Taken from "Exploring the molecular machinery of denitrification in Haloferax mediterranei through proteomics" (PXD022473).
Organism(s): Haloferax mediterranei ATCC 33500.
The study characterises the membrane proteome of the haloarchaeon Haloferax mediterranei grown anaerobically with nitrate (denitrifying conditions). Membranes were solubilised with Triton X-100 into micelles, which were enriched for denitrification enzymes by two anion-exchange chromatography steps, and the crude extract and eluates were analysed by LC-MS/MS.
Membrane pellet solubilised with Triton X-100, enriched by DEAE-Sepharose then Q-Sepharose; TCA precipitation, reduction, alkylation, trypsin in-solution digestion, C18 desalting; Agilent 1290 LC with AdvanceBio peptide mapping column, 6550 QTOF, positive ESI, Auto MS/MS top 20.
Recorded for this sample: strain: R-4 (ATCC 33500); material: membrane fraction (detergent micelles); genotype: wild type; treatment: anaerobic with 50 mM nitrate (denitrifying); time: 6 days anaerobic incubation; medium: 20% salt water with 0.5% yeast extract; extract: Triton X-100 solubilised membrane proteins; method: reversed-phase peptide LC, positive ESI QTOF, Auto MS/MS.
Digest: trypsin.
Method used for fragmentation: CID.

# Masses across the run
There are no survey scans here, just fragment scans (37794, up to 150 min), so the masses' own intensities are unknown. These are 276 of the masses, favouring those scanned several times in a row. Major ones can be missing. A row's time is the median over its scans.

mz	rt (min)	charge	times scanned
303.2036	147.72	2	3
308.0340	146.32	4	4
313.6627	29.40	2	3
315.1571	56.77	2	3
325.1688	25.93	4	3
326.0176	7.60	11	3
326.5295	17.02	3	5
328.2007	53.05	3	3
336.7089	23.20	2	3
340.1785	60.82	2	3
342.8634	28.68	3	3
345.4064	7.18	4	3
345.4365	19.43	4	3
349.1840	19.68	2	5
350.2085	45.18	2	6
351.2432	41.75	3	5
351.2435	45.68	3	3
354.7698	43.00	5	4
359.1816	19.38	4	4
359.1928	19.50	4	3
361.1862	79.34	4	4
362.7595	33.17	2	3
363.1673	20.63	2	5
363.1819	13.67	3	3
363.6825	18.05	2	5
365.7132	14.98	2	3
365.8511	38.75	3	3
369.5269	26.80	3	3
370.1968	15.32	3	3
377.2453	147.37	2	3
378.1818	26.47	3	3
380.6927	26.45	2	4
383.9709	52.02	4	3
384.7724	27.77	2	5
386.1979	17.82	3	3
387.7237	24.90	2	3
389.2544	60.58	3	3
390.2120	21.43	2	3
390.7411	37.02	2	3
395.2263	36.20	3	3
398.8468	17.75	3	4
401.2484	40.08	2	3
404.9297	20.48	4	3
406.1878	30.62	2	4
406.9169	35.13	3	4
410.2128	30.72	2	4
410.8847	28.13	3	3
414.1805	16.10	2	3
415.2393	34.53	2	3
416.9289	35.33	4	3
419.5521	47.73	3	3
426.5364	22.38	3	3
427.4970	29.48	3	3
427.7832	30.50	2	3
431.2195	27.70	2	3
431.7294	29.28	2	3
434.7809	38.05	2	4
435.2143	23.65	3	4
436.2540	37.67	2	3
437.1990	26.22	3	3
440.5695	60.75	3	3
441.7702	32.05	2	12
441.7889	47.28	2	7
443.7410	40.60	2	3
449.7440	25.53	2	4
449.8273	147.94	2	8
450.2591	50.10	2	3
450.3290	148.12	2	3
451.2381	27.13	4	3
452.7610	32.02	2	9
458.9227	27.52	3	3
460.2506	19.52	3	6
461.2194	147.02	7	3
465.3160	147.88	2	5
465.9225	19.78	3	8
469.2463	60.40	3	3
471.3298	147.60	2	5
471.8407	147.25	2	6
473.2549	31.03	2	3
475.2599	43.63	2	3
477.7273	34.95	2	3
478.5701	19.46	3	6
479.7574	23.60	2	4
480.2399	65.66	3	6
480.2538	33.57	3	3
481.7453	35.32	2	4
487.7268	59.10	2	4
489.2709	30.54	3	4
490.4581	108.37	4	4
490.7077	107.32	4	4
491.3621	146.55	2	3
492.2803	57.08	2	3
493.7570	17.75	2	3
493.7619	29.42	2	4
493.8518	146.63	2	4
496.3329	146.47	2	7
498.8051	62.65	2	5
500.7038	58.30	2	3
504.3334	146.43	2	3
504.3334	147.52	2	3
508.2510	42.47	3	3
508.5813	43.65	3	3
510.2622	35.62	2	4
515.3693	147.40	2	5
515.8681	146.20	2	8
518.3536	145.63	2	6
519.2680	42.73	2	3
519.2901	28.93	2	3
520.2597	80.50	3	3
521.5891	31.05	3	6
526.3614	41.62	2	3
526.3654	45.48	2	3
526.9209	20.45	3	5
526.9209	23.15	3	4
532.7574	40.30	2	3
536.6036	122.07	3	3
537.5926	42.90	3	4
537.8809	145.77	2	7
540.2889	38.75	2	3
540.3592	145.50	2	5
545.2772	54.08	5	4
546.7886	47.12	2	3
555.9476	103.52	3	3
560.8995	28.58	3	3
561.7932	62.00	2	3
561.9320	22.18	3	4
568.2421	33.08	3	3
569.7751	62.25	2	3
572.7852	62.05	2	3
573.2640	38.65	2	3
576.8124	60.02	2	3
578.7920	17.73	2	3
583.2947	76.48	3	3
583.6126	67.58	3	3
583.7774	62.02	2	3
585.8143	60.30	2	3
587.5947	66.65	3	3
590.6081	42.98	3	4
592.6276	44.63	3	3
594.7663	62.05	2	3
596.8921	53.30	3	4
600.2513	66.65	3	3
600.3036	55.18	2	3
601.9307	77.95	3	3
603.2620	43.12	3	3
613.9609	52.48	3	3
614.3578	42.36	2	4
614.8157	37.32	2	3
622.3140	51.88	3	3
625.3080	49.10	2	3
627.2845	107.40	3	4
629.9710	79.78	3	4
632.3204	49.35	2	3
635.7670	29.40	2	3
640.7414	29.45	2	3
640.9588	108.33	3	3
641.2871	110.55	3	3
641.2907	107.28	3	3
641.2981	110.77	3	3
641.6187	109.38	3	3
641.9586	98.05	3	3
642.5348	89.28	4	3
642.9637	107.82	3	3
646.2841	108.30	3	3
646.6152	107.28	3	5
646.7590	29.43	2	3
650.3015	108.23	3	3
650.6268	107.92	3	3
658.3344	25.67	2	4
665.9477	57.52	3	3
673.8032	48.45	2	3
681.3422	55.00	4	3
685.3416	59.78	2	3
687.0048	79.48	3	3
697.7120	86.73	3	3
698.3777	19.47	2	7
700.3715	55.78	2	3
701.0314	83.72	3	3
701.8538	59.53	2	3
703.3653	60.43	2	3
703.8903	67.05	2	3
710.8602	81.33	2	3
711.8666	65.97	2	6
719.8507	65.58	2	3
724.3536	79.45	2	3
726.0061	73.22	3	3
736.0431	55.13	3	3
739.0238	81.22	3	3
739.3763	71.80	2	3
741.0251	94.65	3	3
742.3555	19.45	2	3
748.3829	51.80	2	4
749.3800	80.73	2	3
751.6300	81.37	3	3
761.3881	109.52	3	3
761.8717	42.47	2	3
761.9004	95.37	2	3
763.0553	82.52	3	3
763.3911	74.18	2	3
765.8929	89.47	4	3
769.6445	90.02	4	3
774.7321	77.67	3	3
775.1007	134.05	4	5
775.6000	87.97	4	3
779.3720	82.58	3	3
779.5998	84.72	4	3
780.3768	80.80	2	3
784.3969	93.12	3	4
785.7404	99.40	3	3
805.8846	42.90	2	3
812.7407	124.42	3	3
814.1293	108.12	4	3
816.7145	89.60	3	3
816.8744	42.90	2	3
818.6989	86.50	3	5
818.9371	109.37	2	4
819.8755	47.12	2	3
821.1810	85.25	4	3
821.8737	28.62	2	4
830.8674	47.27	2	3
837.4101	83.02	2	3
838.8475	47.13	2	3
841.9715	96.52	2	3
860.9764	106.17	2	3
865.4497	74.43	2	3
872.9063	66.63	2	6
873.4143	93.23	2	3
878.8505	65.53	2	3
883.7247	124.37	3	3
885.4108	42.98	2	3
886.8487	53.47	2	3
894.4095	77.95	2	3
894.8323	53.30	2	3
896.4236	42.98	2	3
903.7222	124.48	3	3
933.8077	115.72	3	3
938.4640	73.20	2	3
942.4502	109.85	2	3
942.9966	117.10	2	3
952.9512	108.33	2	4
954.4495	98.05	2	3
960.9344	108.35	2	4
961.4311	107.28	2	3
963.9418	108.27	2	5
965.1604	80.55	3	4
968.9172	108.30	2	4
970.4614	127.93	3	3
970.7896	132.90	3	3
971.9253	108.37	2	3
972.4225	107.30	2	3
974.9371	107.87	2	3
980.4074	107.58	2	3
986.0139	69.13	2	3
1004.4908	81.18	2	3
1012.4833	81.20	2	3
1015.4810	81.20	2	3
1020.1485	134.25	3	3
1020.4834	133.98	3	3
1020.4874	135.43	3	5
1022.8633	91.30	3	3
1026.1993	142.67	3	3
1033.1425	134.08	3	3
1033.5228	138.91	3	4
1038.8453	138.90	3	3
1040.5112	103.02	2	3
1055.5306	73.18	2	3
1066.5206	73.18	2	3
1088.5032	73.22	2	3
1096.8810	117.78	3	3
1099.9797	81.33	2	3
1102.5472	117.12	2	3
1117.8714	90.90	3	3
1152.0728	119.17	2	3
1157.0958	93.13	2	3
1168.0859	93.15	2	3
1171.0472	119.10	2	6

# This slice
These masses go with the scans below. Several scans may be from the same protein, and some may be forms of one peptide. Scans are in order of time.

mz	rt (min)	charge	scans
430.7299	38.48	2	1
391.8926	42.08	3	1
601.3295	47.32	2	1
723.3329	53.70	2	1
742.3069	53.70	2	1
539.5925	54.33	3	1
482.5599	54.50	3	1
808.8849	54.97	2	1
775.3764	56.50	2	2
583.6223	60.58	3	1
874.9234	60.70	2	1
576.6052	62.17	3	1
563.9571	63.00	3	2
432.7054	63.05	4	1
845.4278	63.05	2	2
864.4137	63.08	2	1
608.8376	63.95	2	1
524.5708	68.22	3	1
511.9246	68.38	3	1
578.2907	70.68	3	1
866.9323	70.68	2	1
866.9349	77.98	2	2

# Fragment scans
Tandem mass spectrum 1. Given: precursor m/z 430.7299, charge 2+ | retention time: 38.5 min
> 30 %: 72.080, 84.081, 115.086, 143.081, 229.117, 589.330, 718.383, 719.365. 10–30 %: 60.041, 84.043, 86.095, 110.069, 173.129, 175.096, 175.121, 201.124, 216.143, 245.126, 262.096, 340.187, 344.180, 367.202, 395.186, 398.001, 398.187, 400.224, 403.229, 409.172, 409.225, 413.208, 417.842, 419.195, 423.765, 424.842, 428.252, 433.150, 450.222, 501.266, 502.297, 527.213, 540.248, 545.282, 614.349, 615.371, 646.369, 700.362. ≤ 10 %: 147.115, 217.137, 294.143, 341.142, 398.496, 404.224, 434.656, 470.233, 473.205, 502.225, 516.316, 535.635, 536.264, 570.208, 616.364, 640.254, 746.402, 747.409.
Peptide matches:
1) (carb)-VESVEVR [85%]
Ion assignments: y1 +R (175.121); y3 +EV (403.229); y4 +V (502.297); y5 +S (589.330); y6 +E (718.383); b1 +(carb)-V (143.081); y6-H2O (700.362); b3-H2O (341.142); a1 (115.086); imm V (72.080); imm E-H2O (84.043)

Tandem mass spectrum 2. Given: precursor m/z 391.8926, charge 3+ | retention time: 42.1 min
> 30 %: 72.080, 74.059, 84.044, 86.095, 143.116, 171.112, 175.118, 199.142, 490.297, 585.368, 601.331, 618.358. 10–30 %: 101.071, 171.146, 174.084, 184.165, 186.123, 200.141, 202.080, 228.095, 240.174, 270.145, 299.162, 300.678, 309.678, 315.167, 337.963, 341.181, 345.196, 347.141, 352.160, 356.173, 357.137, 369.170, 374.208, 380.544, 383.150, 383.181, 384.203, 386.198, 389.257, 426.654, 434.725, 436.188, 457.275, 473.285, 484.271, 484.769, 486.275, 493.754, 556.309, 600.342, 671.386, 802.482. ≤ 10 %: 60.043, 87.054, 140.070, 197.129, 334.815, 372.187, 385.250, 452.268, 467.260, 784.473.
Peptide matches:
1) AVSNLAQTTLR [99%]
Ion assignments: y1 +R (175.118); y3 +TL (389.257); y4 +T (490.297); y5 +Q (618.358); y5^2 (309.678); y6^2 +A (345.196); y7 +L (802.482); b2 +AV (171.112); b4 +SN (372.187); b6 +LA (556.309); y3-H2O^2 (186.123); y5-H2O (600.342); y5-NH3 (601.331); y5-H2O^2 (300.678); y6-H2O (671.386); y7-H2O (784.473); b5-H2O (467.260); a2 (143.116); int. SN (202.080); int. SNL (315.167); imm S (60.043); imm V (72.080); imm T (74.059); imm Q-NH3 (84.044); imm L/I (86.095); imm N (87.054); imm Q (101.071)

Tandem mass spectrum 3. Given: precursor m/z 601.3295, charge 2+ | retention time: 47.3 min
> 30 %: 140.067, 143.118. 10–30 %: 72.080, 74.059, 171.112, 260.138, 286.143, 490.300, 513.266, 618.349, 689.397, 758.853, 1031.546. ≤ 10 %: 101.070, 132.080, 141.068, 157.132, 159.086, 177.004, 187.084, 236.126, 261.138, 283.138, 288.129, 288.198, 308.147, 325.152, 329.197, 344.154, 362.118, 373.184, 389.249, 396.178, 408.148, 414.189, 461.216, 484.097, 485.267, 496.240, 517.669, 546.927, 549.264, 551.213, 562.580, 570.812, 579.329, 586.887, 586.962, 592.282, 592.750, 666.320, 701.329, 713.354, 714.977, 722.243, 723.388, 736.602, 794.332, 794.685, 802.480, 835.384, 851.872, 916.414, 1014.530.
Compared with scan 2, the neutral mass is about 27.99 Da heavier. Shared peaks include scan 2's b2, y3, y4, y5 and y7.
Peptide matches:
1) AVS(fo)NLAQTTLR [90%]
Ion assignments: y2 +LR (288.198); y3 +T (389.249); y4 +T (490.300); y5 +Q (618.349); y6 +A (689.397); y7 +L (802.480); y9 +S(fo)N (1031.546); b2 +AV (171.112); b3 +S(fo) (286.143); b5 +NL (513.266); y9-NH3 (1014.530); b5-NH3 (496.240); a2 (143.118); a5 (485.267); imm V (72.080); imm T (74.059); imm Q (101.070)

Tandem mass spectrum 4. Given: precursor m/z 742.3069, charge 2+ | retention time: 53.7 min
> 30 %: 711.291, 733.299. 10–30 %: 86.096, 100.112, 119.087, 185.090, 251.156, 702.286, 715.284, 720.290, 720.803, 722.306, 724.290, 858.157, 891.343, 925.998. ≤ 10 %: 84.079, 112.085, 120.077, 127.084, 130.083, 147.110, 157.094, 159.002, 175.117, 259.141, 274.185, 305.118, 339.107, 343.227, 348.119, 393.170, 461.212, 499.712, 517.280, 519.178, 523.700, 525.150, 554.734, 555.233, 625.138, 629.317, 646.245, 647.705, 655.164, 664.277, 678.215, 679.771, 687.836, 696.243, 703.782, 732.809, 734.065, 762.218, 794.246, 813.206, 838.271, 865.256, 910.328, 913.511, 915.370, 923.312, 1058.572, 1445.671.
Peptide matches:
1) ELDEPTDEWGVR, carrying a calcium ion in place of two protons (+37.947 Da) at an undetermined site [40%]
Ion assignments: y1 +R (175.117); y2 +V (274.185); y4 +WG (517.280); b4 (525.150); b7 +PTD (838.271); prec-H2O^2 (733.299); imm L/I (86.096); imm R-NH3 (112.085)

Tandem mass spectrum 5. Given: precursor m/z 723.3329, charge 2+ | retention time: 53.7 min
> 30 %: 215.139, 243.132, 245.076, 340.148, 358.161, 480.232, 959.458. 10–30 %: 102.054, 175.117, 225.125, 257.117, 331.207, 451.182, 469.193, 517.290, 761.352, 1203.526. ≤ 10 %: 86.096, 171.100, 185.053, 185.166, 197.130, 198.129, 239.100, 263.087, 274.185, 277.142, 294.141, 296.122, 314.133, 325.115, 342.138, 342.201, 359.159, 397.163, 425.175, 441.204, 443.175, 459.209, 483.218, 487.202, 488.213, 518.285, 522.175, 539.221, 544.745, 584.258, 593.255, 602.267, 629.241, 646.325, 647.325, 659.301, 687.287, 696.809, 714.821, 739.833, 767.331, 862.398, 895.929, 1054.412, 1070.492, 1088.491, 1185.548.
Peptide matches:
1) ELDEPTDEWGVR [99%]
Ion assignments: y1 +R (175.117); y2 +V (274.185); y3 +G (331.207); y4 +W (517.290); y5 +E (646.325); y6 +D (761.352); y7 +T (862.398); y8 +P (959.458); y8^2 (480.232); y9 +E (1088.491); y9^2 (544.745); y10 +D (1203.526); y10^2 (602.267); b2 +EL (243.132); b3 +D (358.161); b4 +E (487.202); b5 +P (584.258); y9-H2O (1070.492); y10-H2O^2 (593.255); b2-H2O (225.125); b3-H2O (340.148); b4-H2O (469.193); a1 (102.054); a2 (215.139); a4 (459.209); prec-NH3^2 (714.821); int. DE (245.076); int. PTD-H2O (296.122); int. PTD (314.133); int. DEPT (443.175); imm L/I (86.096)

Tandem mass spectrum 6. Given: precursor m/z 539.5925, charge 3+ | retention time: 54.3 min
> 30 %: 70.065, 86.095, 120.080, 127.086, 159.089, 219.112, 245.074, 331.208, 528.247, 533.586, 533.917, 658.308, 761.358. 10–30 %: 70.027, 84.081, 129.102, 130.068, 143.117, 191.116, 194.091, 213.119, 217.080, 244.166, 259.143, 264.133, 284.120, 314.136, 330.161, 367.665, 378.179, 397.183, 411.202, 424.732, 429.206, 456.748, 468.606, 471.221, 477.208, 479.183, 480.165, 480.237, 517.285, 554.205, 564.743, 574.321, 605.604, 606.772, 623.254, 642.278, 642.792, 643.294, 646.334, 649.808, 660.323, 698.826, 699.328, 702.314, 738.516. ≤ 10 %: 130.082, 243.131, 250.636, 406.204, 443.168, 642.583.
Against scan 5, the neutral mass is about 171.10 Da heavier. Shared peaks include scan 5's y3, y4, y5, y6 and y8^2. Moved by the same mass: that scan's b4 to 658.308 (b5 here).
Peptide matches:
1) K(carb)ELDEPTDEWGVR [75%]
Ion assignments: y3 +GVR (331.208); y4 +W (517.285); y4^2 (259.143); y5 +E (646.334); y6 +D (761.358); y8^2 +PT (480.237); b5 (658.308); b6^2 +P (378.179); y4-NH3^2 (250.636); y8-H2O^2 (471.221); y11-H2O^2 (649.808); b2-NH3 (284.120); b8-H2O^2 (477.208); prec-H2O^3 (533.586); prec-NH3^3 (533.917); int. PTD (314.136); imm P (70.065); imm L/I (86.095); imm W (159.089)

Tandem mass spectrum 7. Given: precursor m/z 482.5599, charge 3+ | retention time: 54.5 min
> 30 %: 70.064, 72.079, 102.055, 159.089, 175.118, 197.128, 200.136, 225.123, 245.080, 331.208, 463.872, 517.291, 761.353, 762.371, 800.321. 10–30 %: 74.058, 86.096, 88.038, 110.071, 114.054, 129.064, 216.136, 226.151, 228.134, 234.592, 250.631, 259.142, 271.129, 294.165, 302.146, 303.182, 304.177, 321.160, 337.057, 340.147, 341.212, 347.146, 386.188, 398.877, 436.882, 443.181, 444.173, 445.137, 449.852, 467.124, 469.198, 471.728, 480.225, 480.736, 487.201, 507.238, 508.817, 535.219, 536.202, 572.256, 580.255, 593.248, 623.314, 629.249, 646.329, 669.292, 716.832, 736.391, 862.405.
Same neutral mass as scan 5, at another charge. Shared peaks include scan 5's b4, y1, y3, y4, y5, y6, y7 and y8^2.
Peptide matches:
1) ELDEPTDEWGVR [99%]
Ion assignments: y1 +R (175.118); y3 +GV (331.208); y4 +W (517.291); y4^2 (259.142); y5 +E (646.329); y6 +D (761.353); y7 +T (862.405); y8^2 +P (480.225); b4 (487.201); b7 +PTD (800.321); y4-NH3^2 (250.631); y10-H2O^2 (593.248); b2-H2O (225.123); b3-H2O (340.147); b4-H2O (469.198); a1 (102.055); int. PTDEW (629.249); imm P (70.064); imm V (72.079); imm L/I (86.096); imm D (88.038); imm W (159.089)

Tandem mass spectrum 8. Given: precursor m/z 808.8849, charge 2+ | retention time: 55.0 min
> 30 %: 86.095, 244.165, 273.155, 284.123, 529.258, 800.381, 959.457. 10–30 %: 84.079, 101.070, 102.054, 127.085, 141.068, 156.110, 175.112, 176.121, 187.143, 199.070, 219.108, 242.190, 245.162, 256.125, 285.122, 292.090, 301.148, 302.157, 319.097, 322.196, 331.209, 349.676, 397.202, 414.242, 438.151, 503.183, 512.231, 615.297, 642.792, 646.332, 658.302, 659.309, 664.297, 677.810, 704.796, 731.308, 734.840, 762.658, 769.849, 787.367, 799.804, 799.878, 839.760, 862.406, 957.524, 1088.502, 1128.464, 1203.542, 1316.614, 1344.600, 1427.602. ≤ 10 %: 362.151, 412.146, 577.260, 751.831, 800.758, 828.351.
Compared with scan 7, this peptide measures about 171.10 Da heavier. Shared peaks include that scan's y3, y5 and y7. Moved by the same mass: that scan's b4 to 658.302 (b5 here).
Peptide matches:
1) K(carb)ELDEPTDEWGVR [85%]
Ion assignments: y3 +GVR (331.209); y5 +EW (646.332); y7 +TD (862.406); y8 +P (959.457); y9 +E (1088.502); y11 +LD (1316.614); b2 +K(carb)E (301.148); b4 +LD (529.258); b5 +E (658.302); b2-NH3 (284.123); b4-NH3 (512.231); a2 (273.155); prec-H2O^2 (799.878); imm L/I (86.095); imm E (102.054); prec-H2O^2 iso1 (800.381)

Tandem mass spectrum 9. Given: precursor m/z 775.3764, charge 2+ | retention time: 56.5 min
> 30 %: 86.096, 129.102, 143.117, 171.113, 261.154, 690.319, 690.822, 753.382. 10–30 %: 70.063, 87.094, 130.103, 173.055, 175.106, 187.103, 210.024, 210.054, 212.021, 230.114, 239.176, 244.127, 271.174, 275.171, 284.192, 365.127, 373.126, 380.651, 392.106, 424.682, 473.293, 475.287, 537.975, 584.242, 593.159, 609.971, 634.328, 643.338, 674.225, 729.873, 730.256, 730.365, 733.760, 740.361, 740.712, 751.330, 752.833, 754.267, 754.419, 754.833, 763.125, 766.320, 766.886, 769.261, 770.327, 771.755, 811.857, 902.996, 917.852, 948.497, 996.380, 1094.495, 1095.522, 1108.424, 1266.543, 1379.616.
Peptide matches:
1) AVLGDM(ox)ELDDTLNK [90%]
Ion assignments: y2 +NK (261.154); y4 +TL (475.287); y9 (1094.495); y11 +GD (1266.543); y12 +L (1379.616); y12^2 (690.319); b2 +AV (171.113); b3 +L (284.192); y1-H2O (129.102); y2-NH3 (244.127); a2 (143.117); int. DM(ox)E (392.106); imm L/I (86.096); y12^2 iso1 (690.822)

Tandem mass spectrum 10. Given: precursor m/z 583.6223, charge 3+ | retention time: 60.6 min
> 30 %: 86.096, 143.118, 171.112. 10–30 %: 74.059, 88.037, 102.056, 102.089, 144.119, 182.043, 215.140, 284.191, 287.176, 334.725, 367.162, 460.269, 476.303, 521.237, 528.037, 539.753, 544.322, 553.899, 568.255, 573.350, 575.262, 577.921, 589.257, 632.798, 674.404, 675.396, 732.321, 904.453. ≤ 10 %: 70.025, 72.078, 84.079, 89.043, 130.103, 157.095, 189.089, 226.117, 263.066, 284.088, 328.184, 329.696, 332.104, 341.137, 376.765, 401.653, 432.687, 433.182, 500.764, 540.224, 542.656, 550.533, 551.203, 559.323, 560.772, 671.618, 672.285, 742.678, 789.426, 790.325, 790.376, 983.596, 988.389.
Against scan 9, this peptide measures about 199.11 Da heavier. The peaks in common include that scan's b2 and b3. Shifted by that mass: scan 9's y2 to 460.269 (y3 here), y4 to 674.404 (y5 here).
Peptide matches:
1) AVLGDM(ox)ELDDTLNK(carb)R [90%]
Ion assignments: y3 +NK(carb)R (460.269); y4 +L (573.350); y4^2 (287.176); y5 +T (674.404); y6 +D (789.426); y7 +D (904.453); b2 +AV (171.112); b3 +L (284.191); b7 (732.321); y8-NH3^2 (500.764); a2 (143.118); imm V (72.078); imm T (74.059); imm L/I (86.096); imm E (102.056)

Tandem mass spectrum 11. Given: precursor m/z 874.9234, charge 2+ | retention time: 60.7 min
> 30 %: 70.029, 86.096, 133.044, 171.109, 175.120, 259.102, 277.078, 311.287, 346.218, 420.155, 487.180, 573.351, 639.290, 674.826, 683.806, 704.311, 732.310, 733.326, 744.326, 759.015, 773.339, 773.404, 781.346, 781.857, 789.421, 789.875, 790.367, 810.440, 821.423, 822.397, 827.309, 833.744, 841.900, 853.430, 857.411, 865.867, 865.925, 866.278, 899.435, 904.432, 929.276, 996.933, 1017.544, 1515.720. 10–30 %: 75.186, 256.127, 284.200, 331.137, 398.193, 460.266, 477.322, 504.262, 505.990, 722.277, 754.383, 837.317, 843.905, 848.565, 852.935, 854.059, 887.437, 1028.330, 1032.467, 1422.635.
The same neutral mass as scan 10, in a different charge state and at about the same time. The peaks in common include scan 10's b7, y3, y4, y6 and y7.
Peptide matches:
1) AVLGDM(ox)ELDDTLNK(carb)R [90%]
Ion assignments: y1 +R (175.120); y2 +K(carb) (346.218); y3 +N (460.266); y4 +L (573.351); y6 +DT (789.421); y7 +D (904.432); y8 +L (1017.544); y12^2 (733.326); y13^2 +L (789.875); b3 +AVL (284.200); b7 (732.310); y7-NH3 (887.437); prec-H2O^2 (865.925); imm L/I (86.096)

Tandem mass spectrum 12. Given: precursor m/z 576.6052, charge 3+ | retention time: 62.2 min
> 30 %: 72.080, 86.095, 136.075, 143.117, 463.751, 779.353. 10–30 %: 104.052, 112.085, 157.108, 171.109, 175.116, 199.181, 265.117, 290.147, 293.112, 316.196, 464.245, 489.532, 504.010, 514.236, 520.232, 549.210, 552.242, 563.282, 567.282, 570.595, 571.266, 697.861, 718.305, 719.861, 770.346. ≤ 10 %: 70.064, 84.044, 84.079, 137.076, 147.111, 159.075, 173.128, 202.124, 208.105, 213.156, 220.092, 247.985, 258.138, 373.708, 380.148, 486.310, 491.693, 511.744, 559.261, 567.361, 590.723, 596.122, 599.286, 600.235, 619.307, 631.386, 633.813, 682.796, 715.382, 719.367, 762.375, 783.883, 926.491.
Peptide matches:
1) AVLGDMELDDTLNKR with a calcium ion in place of two protons (+37.947 Da); the site is not settled [40%]
Ion assignments: y1 +R (175.116); y5 (631.386); y5^2 (316.196); y6^2 +D (373.708); y9^2 +E(ca)LD (571.266); y13^2 (779.353); y1-H2O (157.108); y13-H2O^2 (770.346); a2 (143.117); prec-H2O^3 (570.595); imm V (72.080); imm K-NH3 (84.079); imm L/I (86.095); imm M (104.052); imm R-NH3 (112.085)

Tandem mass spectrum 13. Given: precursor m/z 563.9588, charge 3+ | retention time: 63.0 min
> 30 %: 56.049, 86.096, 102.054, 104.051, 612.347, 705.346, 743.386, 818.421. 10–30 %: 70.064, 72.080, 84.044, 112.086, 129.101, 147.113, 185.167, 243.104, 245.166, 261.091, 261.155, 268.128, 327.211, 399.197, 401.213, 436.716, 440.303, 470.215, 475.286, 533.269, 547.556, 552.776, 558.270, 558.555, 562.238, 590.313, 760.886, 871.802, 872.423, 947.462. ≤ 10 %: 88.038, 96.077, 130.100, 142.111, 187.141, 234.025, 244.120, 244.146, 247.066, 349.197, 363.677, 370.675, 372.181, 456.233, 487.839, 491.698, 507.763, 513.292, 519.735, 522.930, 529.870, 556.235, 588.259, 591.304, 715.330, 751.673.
Peptide matches:
1) RAVLGDMELDDTLNK [99%]
Ion assignments: y1 +K (147.113); y2 +N (261.155); y4 +TL (475.286); y5 +D (590.313); y6 +D (705.346); y7 +L (818.421); y8 +E (947.462); b3 +RAV (327.211); b4 +L (440.303); b6 +GD (612.347); b7 +M (743.386); b8 +E (872.423); b8^2 (436.716); y1-H2O (129.101); y10-H2O^2 (588.259); b7-NH3^2 (363.677); prec-NH3^3 (558.270); int. ME (261.091); imm V (72.080); imm E-H2O (84.044); imm L/I (86.096); imm E (102.054); imm M (104.051); imm R-NH3 (112.086)

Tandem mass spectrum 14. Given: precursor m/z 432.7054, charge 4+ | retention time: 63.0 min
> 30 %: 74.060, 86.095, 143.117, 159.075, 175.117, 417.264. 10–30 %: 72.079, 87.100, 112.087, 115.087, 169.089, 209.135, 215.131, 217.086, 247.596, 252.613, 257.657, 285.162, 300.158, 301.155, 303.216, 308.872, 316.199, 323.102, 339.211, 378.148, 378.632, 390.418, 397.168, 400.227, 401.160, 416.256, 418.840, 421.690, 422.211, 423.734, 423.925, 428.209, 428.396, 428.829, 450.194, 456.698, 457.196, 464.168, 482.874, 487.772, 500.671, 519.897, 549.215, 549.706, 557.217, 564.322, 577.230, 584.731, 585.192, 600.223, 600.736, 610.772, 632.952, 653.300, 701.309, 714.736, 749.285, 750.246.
Peptide matches: no peptide assigned

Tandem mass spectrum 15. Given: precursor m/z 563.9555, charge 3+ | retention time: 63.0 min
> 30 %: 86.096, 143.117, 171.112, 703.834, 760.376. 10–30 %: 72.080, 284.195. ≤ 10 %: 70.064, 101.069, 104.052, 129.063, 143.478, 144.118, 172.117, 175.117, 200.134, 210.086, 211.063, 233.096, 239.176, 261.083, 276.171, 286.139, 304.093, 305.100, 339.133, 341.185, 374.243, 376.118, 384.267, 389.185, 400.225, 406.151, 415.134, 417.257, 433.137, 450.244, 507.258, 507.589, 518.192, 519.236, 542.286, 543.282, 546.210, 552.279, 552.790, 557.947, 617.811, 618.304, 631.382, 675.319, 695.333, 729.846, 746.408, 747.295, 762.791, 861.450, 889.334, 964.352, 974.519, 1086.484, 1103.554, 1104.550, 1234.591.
Relative to scan 11, this peptide measures about 58.99 Da lighter. Recurring here: scan 11's b3 and y1. Shifted by that mass, divided by the ion's charge: that scan's y12^2 to 703.834, y13^2 to 760.376.
Peptide matches:
1) AVLGDMELDDTLNKR [99%]
Ion assignments: y1 +R (175.117); y3 +NK (417.257); y5 +TL (631.382); y6 +D (746.408); y7 +D (861.450); y8 +L (974.519); y9 +E (1103.554); y9^2 (552.279); y10 +M (1234.591); y10^2 (617.811); y11^2 +D (675.319); y12^2 +G (703.834); y13^2 +L (760.376); b2 +AV (171.112); b3 +L (284.195); y3-NH3 (400.225); y9-H2O^2 (543.282); y12-NH3^2 (695.333); a2 (143.117); prec-H2O^3 (557.947); int. LGD (286.139); int. GDM (304.093); int. DME (376.118); int. GDME (433.137); imm V (72.080); imm L/I (86.096); imm M (104.052); b2 iso1 (172.117); y9 iso1 (1104.550)

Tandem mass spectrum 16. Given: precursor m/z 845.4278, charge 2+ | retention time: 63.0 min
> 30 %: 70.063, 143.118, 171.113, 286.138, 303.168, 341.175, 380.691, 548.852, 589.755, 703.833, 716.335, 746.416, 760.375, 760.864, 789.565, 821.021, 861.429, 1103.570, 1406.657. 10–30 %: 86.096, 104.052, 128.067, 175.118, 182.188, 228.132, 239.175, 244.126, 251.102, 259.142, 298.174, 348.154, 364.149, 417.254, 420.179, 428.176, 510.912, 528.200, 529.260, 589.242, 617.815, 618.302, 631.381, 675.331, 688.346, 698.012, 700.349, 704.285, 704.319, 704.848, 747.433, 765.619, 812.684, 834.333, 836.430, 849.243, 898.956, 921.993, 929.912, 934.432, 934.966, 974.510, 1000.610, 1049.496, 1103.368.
Same neutral mass as scan 15, in a different charge state and at about the same time. Recurring here: that scan's y5, y6, y8, y9, y10^2, y11^2, y12^2 and y13^2.
Peptide matches:
1) AVLGDMELDDTLNKR [99%]
Ion assignments: y1 +R (175.118); y3 +NK (417.254); y5 +TL (631.381); y6 +D (746.416); y7 +D (861.429); y8 +L (974.510); y9 +E (1103.570); y10^2 +M (617.815); y11^2 +D (675.331); y12 +G (1406.657); y12^2 (703.833); y13^2 +L (760.375); b2 +AV (171.113); b7 (716.335); a2 (143.118); prec-H2O^2 (836.430); int. LGD (286.138); imm L/I (86.096); imm M (104.052)

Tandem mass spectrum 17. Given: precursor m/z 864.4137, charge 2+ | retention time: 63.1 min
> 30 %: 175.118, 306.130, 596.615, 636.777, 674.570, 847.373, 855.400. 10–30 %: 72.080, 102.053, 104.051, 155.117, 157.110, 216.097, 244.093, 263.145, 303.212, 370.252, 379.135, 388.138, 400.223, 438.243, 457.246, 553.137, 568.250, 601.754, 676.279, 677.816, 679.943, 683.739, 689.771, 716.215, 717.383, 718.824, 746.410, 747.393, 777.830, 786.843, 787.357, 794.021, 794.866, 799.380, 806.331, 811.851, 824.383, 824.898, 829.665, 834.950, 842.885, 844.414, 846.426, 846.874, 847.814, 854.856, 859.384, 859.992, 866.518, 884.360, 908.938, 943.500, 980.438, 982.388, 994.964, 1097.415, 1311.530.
Peptide matches:
1) AVLGDMELDDTLNKR with a potassium ion in place of a proton (+37.956 Da) (unlocalised) [30%]
Ion assignments: y1 +R (175.118); y2 +K (303.212); y6 (746.410); b9 (982.388); b10 +D (1097.415); y3-NH3 (400.223); y7-NH3 (844.414); prec-H2O^2 (855.400); imm V (72.080); imm E (102.053); imm M (104.051)

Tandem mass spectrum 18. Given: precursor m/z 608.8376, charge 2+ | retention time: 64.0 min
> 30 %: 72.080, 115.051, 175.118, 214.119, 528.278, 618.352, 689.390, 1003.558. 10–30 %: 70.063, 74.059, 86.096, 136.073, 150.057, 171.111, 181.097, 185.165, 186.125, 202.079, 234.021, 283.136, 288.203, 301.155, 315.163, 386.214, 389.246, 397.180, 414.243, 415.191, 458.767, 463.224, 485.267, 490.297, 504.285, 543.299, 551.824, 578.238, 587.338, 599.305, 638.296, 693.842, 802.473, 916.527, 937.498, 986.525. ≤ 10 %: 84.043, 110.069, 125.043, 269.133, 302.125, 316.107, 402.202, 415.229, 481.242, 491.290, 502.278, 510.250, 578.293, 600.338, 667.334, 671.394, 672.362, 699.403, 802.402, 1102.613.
Compared with scan 2, the neutral mass is about 43.00 Da heavier. Recurring here: that scan's y1, y3, y4, y5 and y7. Moved by the same mass: scan 2's b2 to 214.119, b4 to 415.191, b6 to 599.305.
Peptide matches:
1) (carb)-AVSNLAQTTLR [90%]
Ion assignments: y1 +R (175.118); y2 +L (288.203); y3 +T (389.246); y4 +T (490.297); y5 +Q (618.352); y6 +A (689.390); y7 +L (802.473); y8 +N (916.527); y8^2 (458.767); y9 +S (1003.558); y9^2 (502.278); y10 +V (1102.613); y10^2 (551.824); b1 +(carb)-A (115.051); b2 +V (214.119); b3 +S (301.155); b4 +N (415.191); b5 +L (528.278); b6 +A (599.305); y5-H2O (600.338); y6-H2O (671.394); y6-NH3 (672.362); y9-NH3 (986.525); y10-NH3^2 (543.299); b3-H2O (283.136); b4-H2O (397.180); a2 (186.125); int. SNL (315.163); imm V (72.080); imm T (74.059); imm Q-NH3 (84.043); imm L/I (86.096)

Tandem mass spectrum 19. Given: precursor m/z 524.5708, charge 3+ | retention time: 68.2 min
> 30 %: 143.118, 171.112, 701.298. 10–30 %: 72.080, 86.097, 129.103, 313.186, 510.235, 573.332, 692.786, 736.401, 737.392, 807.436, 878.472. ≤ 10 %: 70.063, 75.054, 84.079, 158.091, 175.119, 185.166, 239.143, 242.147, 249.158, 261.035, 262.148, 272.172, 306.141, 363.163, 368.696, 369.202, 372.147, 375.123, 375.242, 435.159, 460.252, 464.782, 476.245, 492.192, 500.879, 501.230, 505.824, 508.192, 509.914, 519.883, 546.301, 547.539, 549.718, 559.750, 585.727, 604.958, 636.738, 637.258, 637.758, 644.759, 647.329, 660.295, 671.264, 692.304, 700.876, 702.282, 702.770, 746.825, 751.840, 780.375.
Peptide matches: unassigned

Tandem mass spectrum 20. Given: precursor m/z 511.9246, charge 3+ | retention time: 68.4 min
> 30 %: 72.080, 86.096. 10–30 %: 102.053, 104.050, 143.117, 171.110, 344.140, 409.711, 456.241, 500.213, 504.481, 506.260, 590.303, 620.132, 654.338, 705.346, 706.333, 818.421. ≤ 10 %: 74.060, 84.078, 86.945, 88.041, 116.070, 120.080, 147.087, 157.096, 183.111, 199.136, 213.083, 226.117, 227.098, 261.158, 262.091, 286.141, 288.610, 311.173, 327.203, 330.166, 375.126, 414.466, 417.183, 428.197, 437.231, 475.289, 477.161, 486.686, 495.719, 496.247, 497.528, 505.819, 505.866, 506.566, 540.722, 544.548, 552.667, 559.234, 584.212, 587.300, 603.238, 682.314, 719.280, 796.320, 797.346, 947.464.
Relative to scan 9, the neutral mass is about 15.99 Da lighter. Shared peaks include scan 9's b2, y2 and y4. Shifted by that mass, divided by the ion's charge: that scan's y12^2 to 682.314.
Peptide matches:
1) AVLGDMELDDTLNK [99%]
Ion assignments: y1^2 +K (74.060); y2 +N (261.158); y4 +TL (475.289); y5 +D (590.303); y6 +D (705.346); y7 +L (818.421); y7^2 (409.711); y8 +E (947.464); y12^2 (682.314); b2 +AV (171.110); b5 +LGD (456.241); a2 (143.117); int. LGD (286.141); int. DTL (330.166); imm V (72.080); imm L/I (86.096); imm E (102.053); imm M (104.050)

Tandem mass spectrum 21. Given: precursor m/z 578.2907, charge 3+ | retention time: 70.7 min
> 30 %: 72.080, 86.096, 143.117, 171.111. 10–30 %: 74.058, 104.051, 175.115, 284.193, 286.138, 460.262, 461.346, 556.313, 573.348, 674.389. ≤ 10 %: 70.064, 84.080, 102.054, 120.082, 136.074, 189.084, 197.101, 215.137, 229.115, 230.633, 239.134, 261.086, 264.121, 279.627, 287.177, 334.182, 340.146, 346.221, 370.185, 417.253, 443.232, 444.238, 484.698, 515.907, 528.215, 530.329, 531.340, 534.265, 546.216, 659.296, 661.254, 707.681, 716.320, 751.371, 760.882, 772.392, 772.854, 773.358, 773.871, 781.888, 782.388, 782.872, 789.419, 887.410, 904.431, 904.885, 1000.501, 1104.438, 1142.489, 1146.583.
Compared with scan 11, the neutral mass is about 15.98 Da lighter. The peaks in common include scan 11's b3, y2, y3, y4, y6 and y7. Shifted by that mass, divided by the ion's charge: that scan's b7 to 716.320, y13^2 to 781.888.
Peptide matches:
1) AVLGDMELDDTLNK(carb)R [90%]
Ion assignments: y2 +K(carb)R (346.221); y3 +N (460.262); y3^2 (230.633); y4 +L (573.348); y4^2 (287.177); y5 +T (674.389); y6 +D (789.419); y7 +D (904.431); y9 +EL (1146.583); y13^2 (781.888); b2 +AV (171.111); b3 +L (284.193); b7 (716.320); y3-NH3 (443.232); y4-NH3 (556.313); y6-NH3 (772.392); y7-NH3 (887.410); y8-NH3 (1000.501); y13-NH3^2 (773.358); b11-H2O (1142.489); a2 (143.117); int. TL (215.137); int. LGD (286.138); imm V (72.080); imm T (74.058); imm L/I (86.096); imm E (102.054); imm M (104.051); y13^2 iso1 (782.388)

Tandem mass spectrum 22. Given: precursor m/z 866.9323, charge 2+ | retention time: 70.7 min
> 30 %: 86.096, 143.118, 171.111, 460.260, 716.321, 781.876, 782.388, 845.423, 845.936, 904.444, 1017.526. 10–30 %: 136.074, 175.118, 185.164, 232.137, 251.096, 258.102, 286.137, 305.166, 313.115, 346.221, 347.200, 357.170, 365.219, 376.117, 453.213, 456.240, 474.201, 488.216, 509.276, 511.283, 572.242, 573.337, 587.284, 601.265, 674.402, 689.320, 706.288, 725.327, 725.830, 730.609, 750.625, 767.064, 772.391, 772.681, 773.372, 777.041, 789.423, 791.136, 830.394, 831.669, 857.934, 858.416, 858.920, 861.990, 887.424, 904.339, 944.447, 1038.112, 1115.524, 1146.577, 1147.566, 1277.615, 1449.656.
Same neutral mass as scan 21, in a different charge state and at about the same time. Recurring here: that scan's y2, y3, y4, y5, y6, y7, y9 and y13^2.
Peptide matches:
1) AVLGDMELDDTLNK(carb)R [90%]
Ion assignments: y1 +R (175.118); y2 +K(carb) (346.221); y3 +N (460.260); y4 +L (573.337); y5 +T (674.402); y6 +D (789.423); y7 +D (904.444); y8 +L (1017.526); y8^2 (509.276); y9 +E (1146.577); y10 +M (1277.615); y12 +GD (1449.656); y12^2 (725.327); y13^2 +L (781.876); b2 +AV (171.111); b5 +LGD (456.240); b6 +M (587.284); b7 +E (716.321); b9 +LD (944.447); y6-NH3 (772.391); y7-NH3 (887.424); y13-NH3^2 (773.372); a2 (143.118); prec-H2O^2 (857.934); prec-NH3^2 (858.416); int. LGD (286.137); int. DME (376.117); imm L/I (86.096); y12^2 iso1 (725.830); prec-NH3^2 iso1 (858.920)

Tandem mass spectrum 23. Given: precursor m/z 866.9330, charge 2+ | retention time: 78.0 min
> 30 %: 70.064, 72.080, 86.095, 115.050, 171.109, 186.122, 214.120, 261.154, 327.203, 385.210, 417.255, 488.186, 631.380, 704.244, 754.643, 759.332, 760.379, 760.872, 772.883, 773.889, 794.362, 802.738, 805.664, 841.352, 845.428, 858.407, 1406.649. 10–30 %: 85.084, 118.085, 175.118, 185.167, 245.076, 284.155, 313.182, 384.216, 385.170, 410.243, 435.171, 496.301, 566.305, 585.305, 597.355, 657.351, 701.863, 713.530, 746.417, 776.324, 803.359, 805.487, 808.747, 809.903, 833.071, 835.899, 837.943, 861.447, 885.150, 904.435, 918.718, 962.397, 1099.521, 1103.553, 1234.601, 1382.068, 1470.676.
Compared with scan 15, this peptide measures about 43.01 Da heavier. The peaks in common include scan 15's y1, y3, y5, y6, y7, y9, y10 and y13^2. Shifted by that mass: that scan's b2 to 214.120, b3 to 327.203.
Peptide matches:
1) (carb)-AVLGDMELDDTLNKR [90%]
Ion assignments: y1 +R (175.118); y3 +NK (417.255); y5 +TL (631.380); y6 +D (746.417); y7 +D (861.447); y9 +EL (1103.553); y10 +M (1234.601); y12 +GD (1406.649); y13^2 +L (760.379); y14^2 +V (809.903); b1 +(carb)-A (115.050); b2 +V (214.120); b3 +L (327.203); b7 (759.332); a2 (186.122); prec-NH3^2 (858.407); imm V (72.080); imm L/I (86.095)

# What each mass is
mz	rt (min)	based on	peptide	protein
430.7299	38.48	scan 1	(carb)-VESVEVR	hflC
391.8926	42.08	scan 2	AVSNLAQTTLR	hflC
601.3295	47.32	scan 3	AVS(fo)NLAQTTLR	hflC
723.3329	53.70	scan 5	ELDEPTDEWGVR	hflC
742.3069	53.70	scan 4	ELDEPTDEWGVR with a calcium ion in place of two protons (+37.947 Da) (unlocalised) (only a guess)	hflC, if the peptide is right
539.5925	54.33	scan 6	K(carb)ELDEPTDEWGVR (uncertain)	hflC, if the peptide is right
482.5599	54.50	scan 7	ELDEPTDEWGVR	hflC
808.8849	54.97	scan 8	K(carb)ELDEPTDEWGVR	hflC
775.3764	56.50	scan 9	AVLGDM(ox)ELDDTLNK	hflC
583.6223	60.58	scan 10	AVLGDM(ox)ELDDTLNK(carb)R	hflC
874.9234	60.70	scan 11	AVLGDM(ox)ELDDTLNK(carb)R	hflC
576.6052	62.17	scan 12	AVLGDMELDDTLNKR with a calcium ion in place of two protons (+37.947 Da) (unlocalised) (only a guess)	hflC, if the peptide is right
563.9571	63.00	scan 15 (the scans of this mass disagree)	AVLGDMELDDTLNKR	hflC
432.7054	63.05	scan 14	not assigned	-
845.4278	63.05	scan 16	AVLGDMELDDTLNKR	hflC
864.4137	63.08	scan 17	AVLGDMELDDTLNKR + a potassium ion in place of a proton (+37.956 Da) (site open) (only a guess)	hflC, if the peptide is right
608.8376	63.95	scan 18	(carb)-AVSNLAQTTLR	hflC
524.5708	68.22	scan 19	not assigned	-
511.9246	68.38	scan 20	AVLGDMELDDTLNK	hflC
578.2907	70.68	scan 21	AVLGDMELDDTLNK(carb)R	hflC
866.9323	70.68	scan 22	AVLGDMELDDTLNK(carb)R	hflC
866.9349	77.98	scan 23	(carb)-AVLGDMELDDTLNKR	hflC

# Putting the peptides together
- Scans 1, 2, 3, 5, 7, 8, 9, 10, 11, 13, 15, 16, 18, 20, 21, 22 and 23: 7 peptides of Phosphoesterase (hflC, I3R2N0). These scans cover residues 119-144 and 153-172 of its 426 residues. Scans 4, 6, 12 and 17 may belong here too.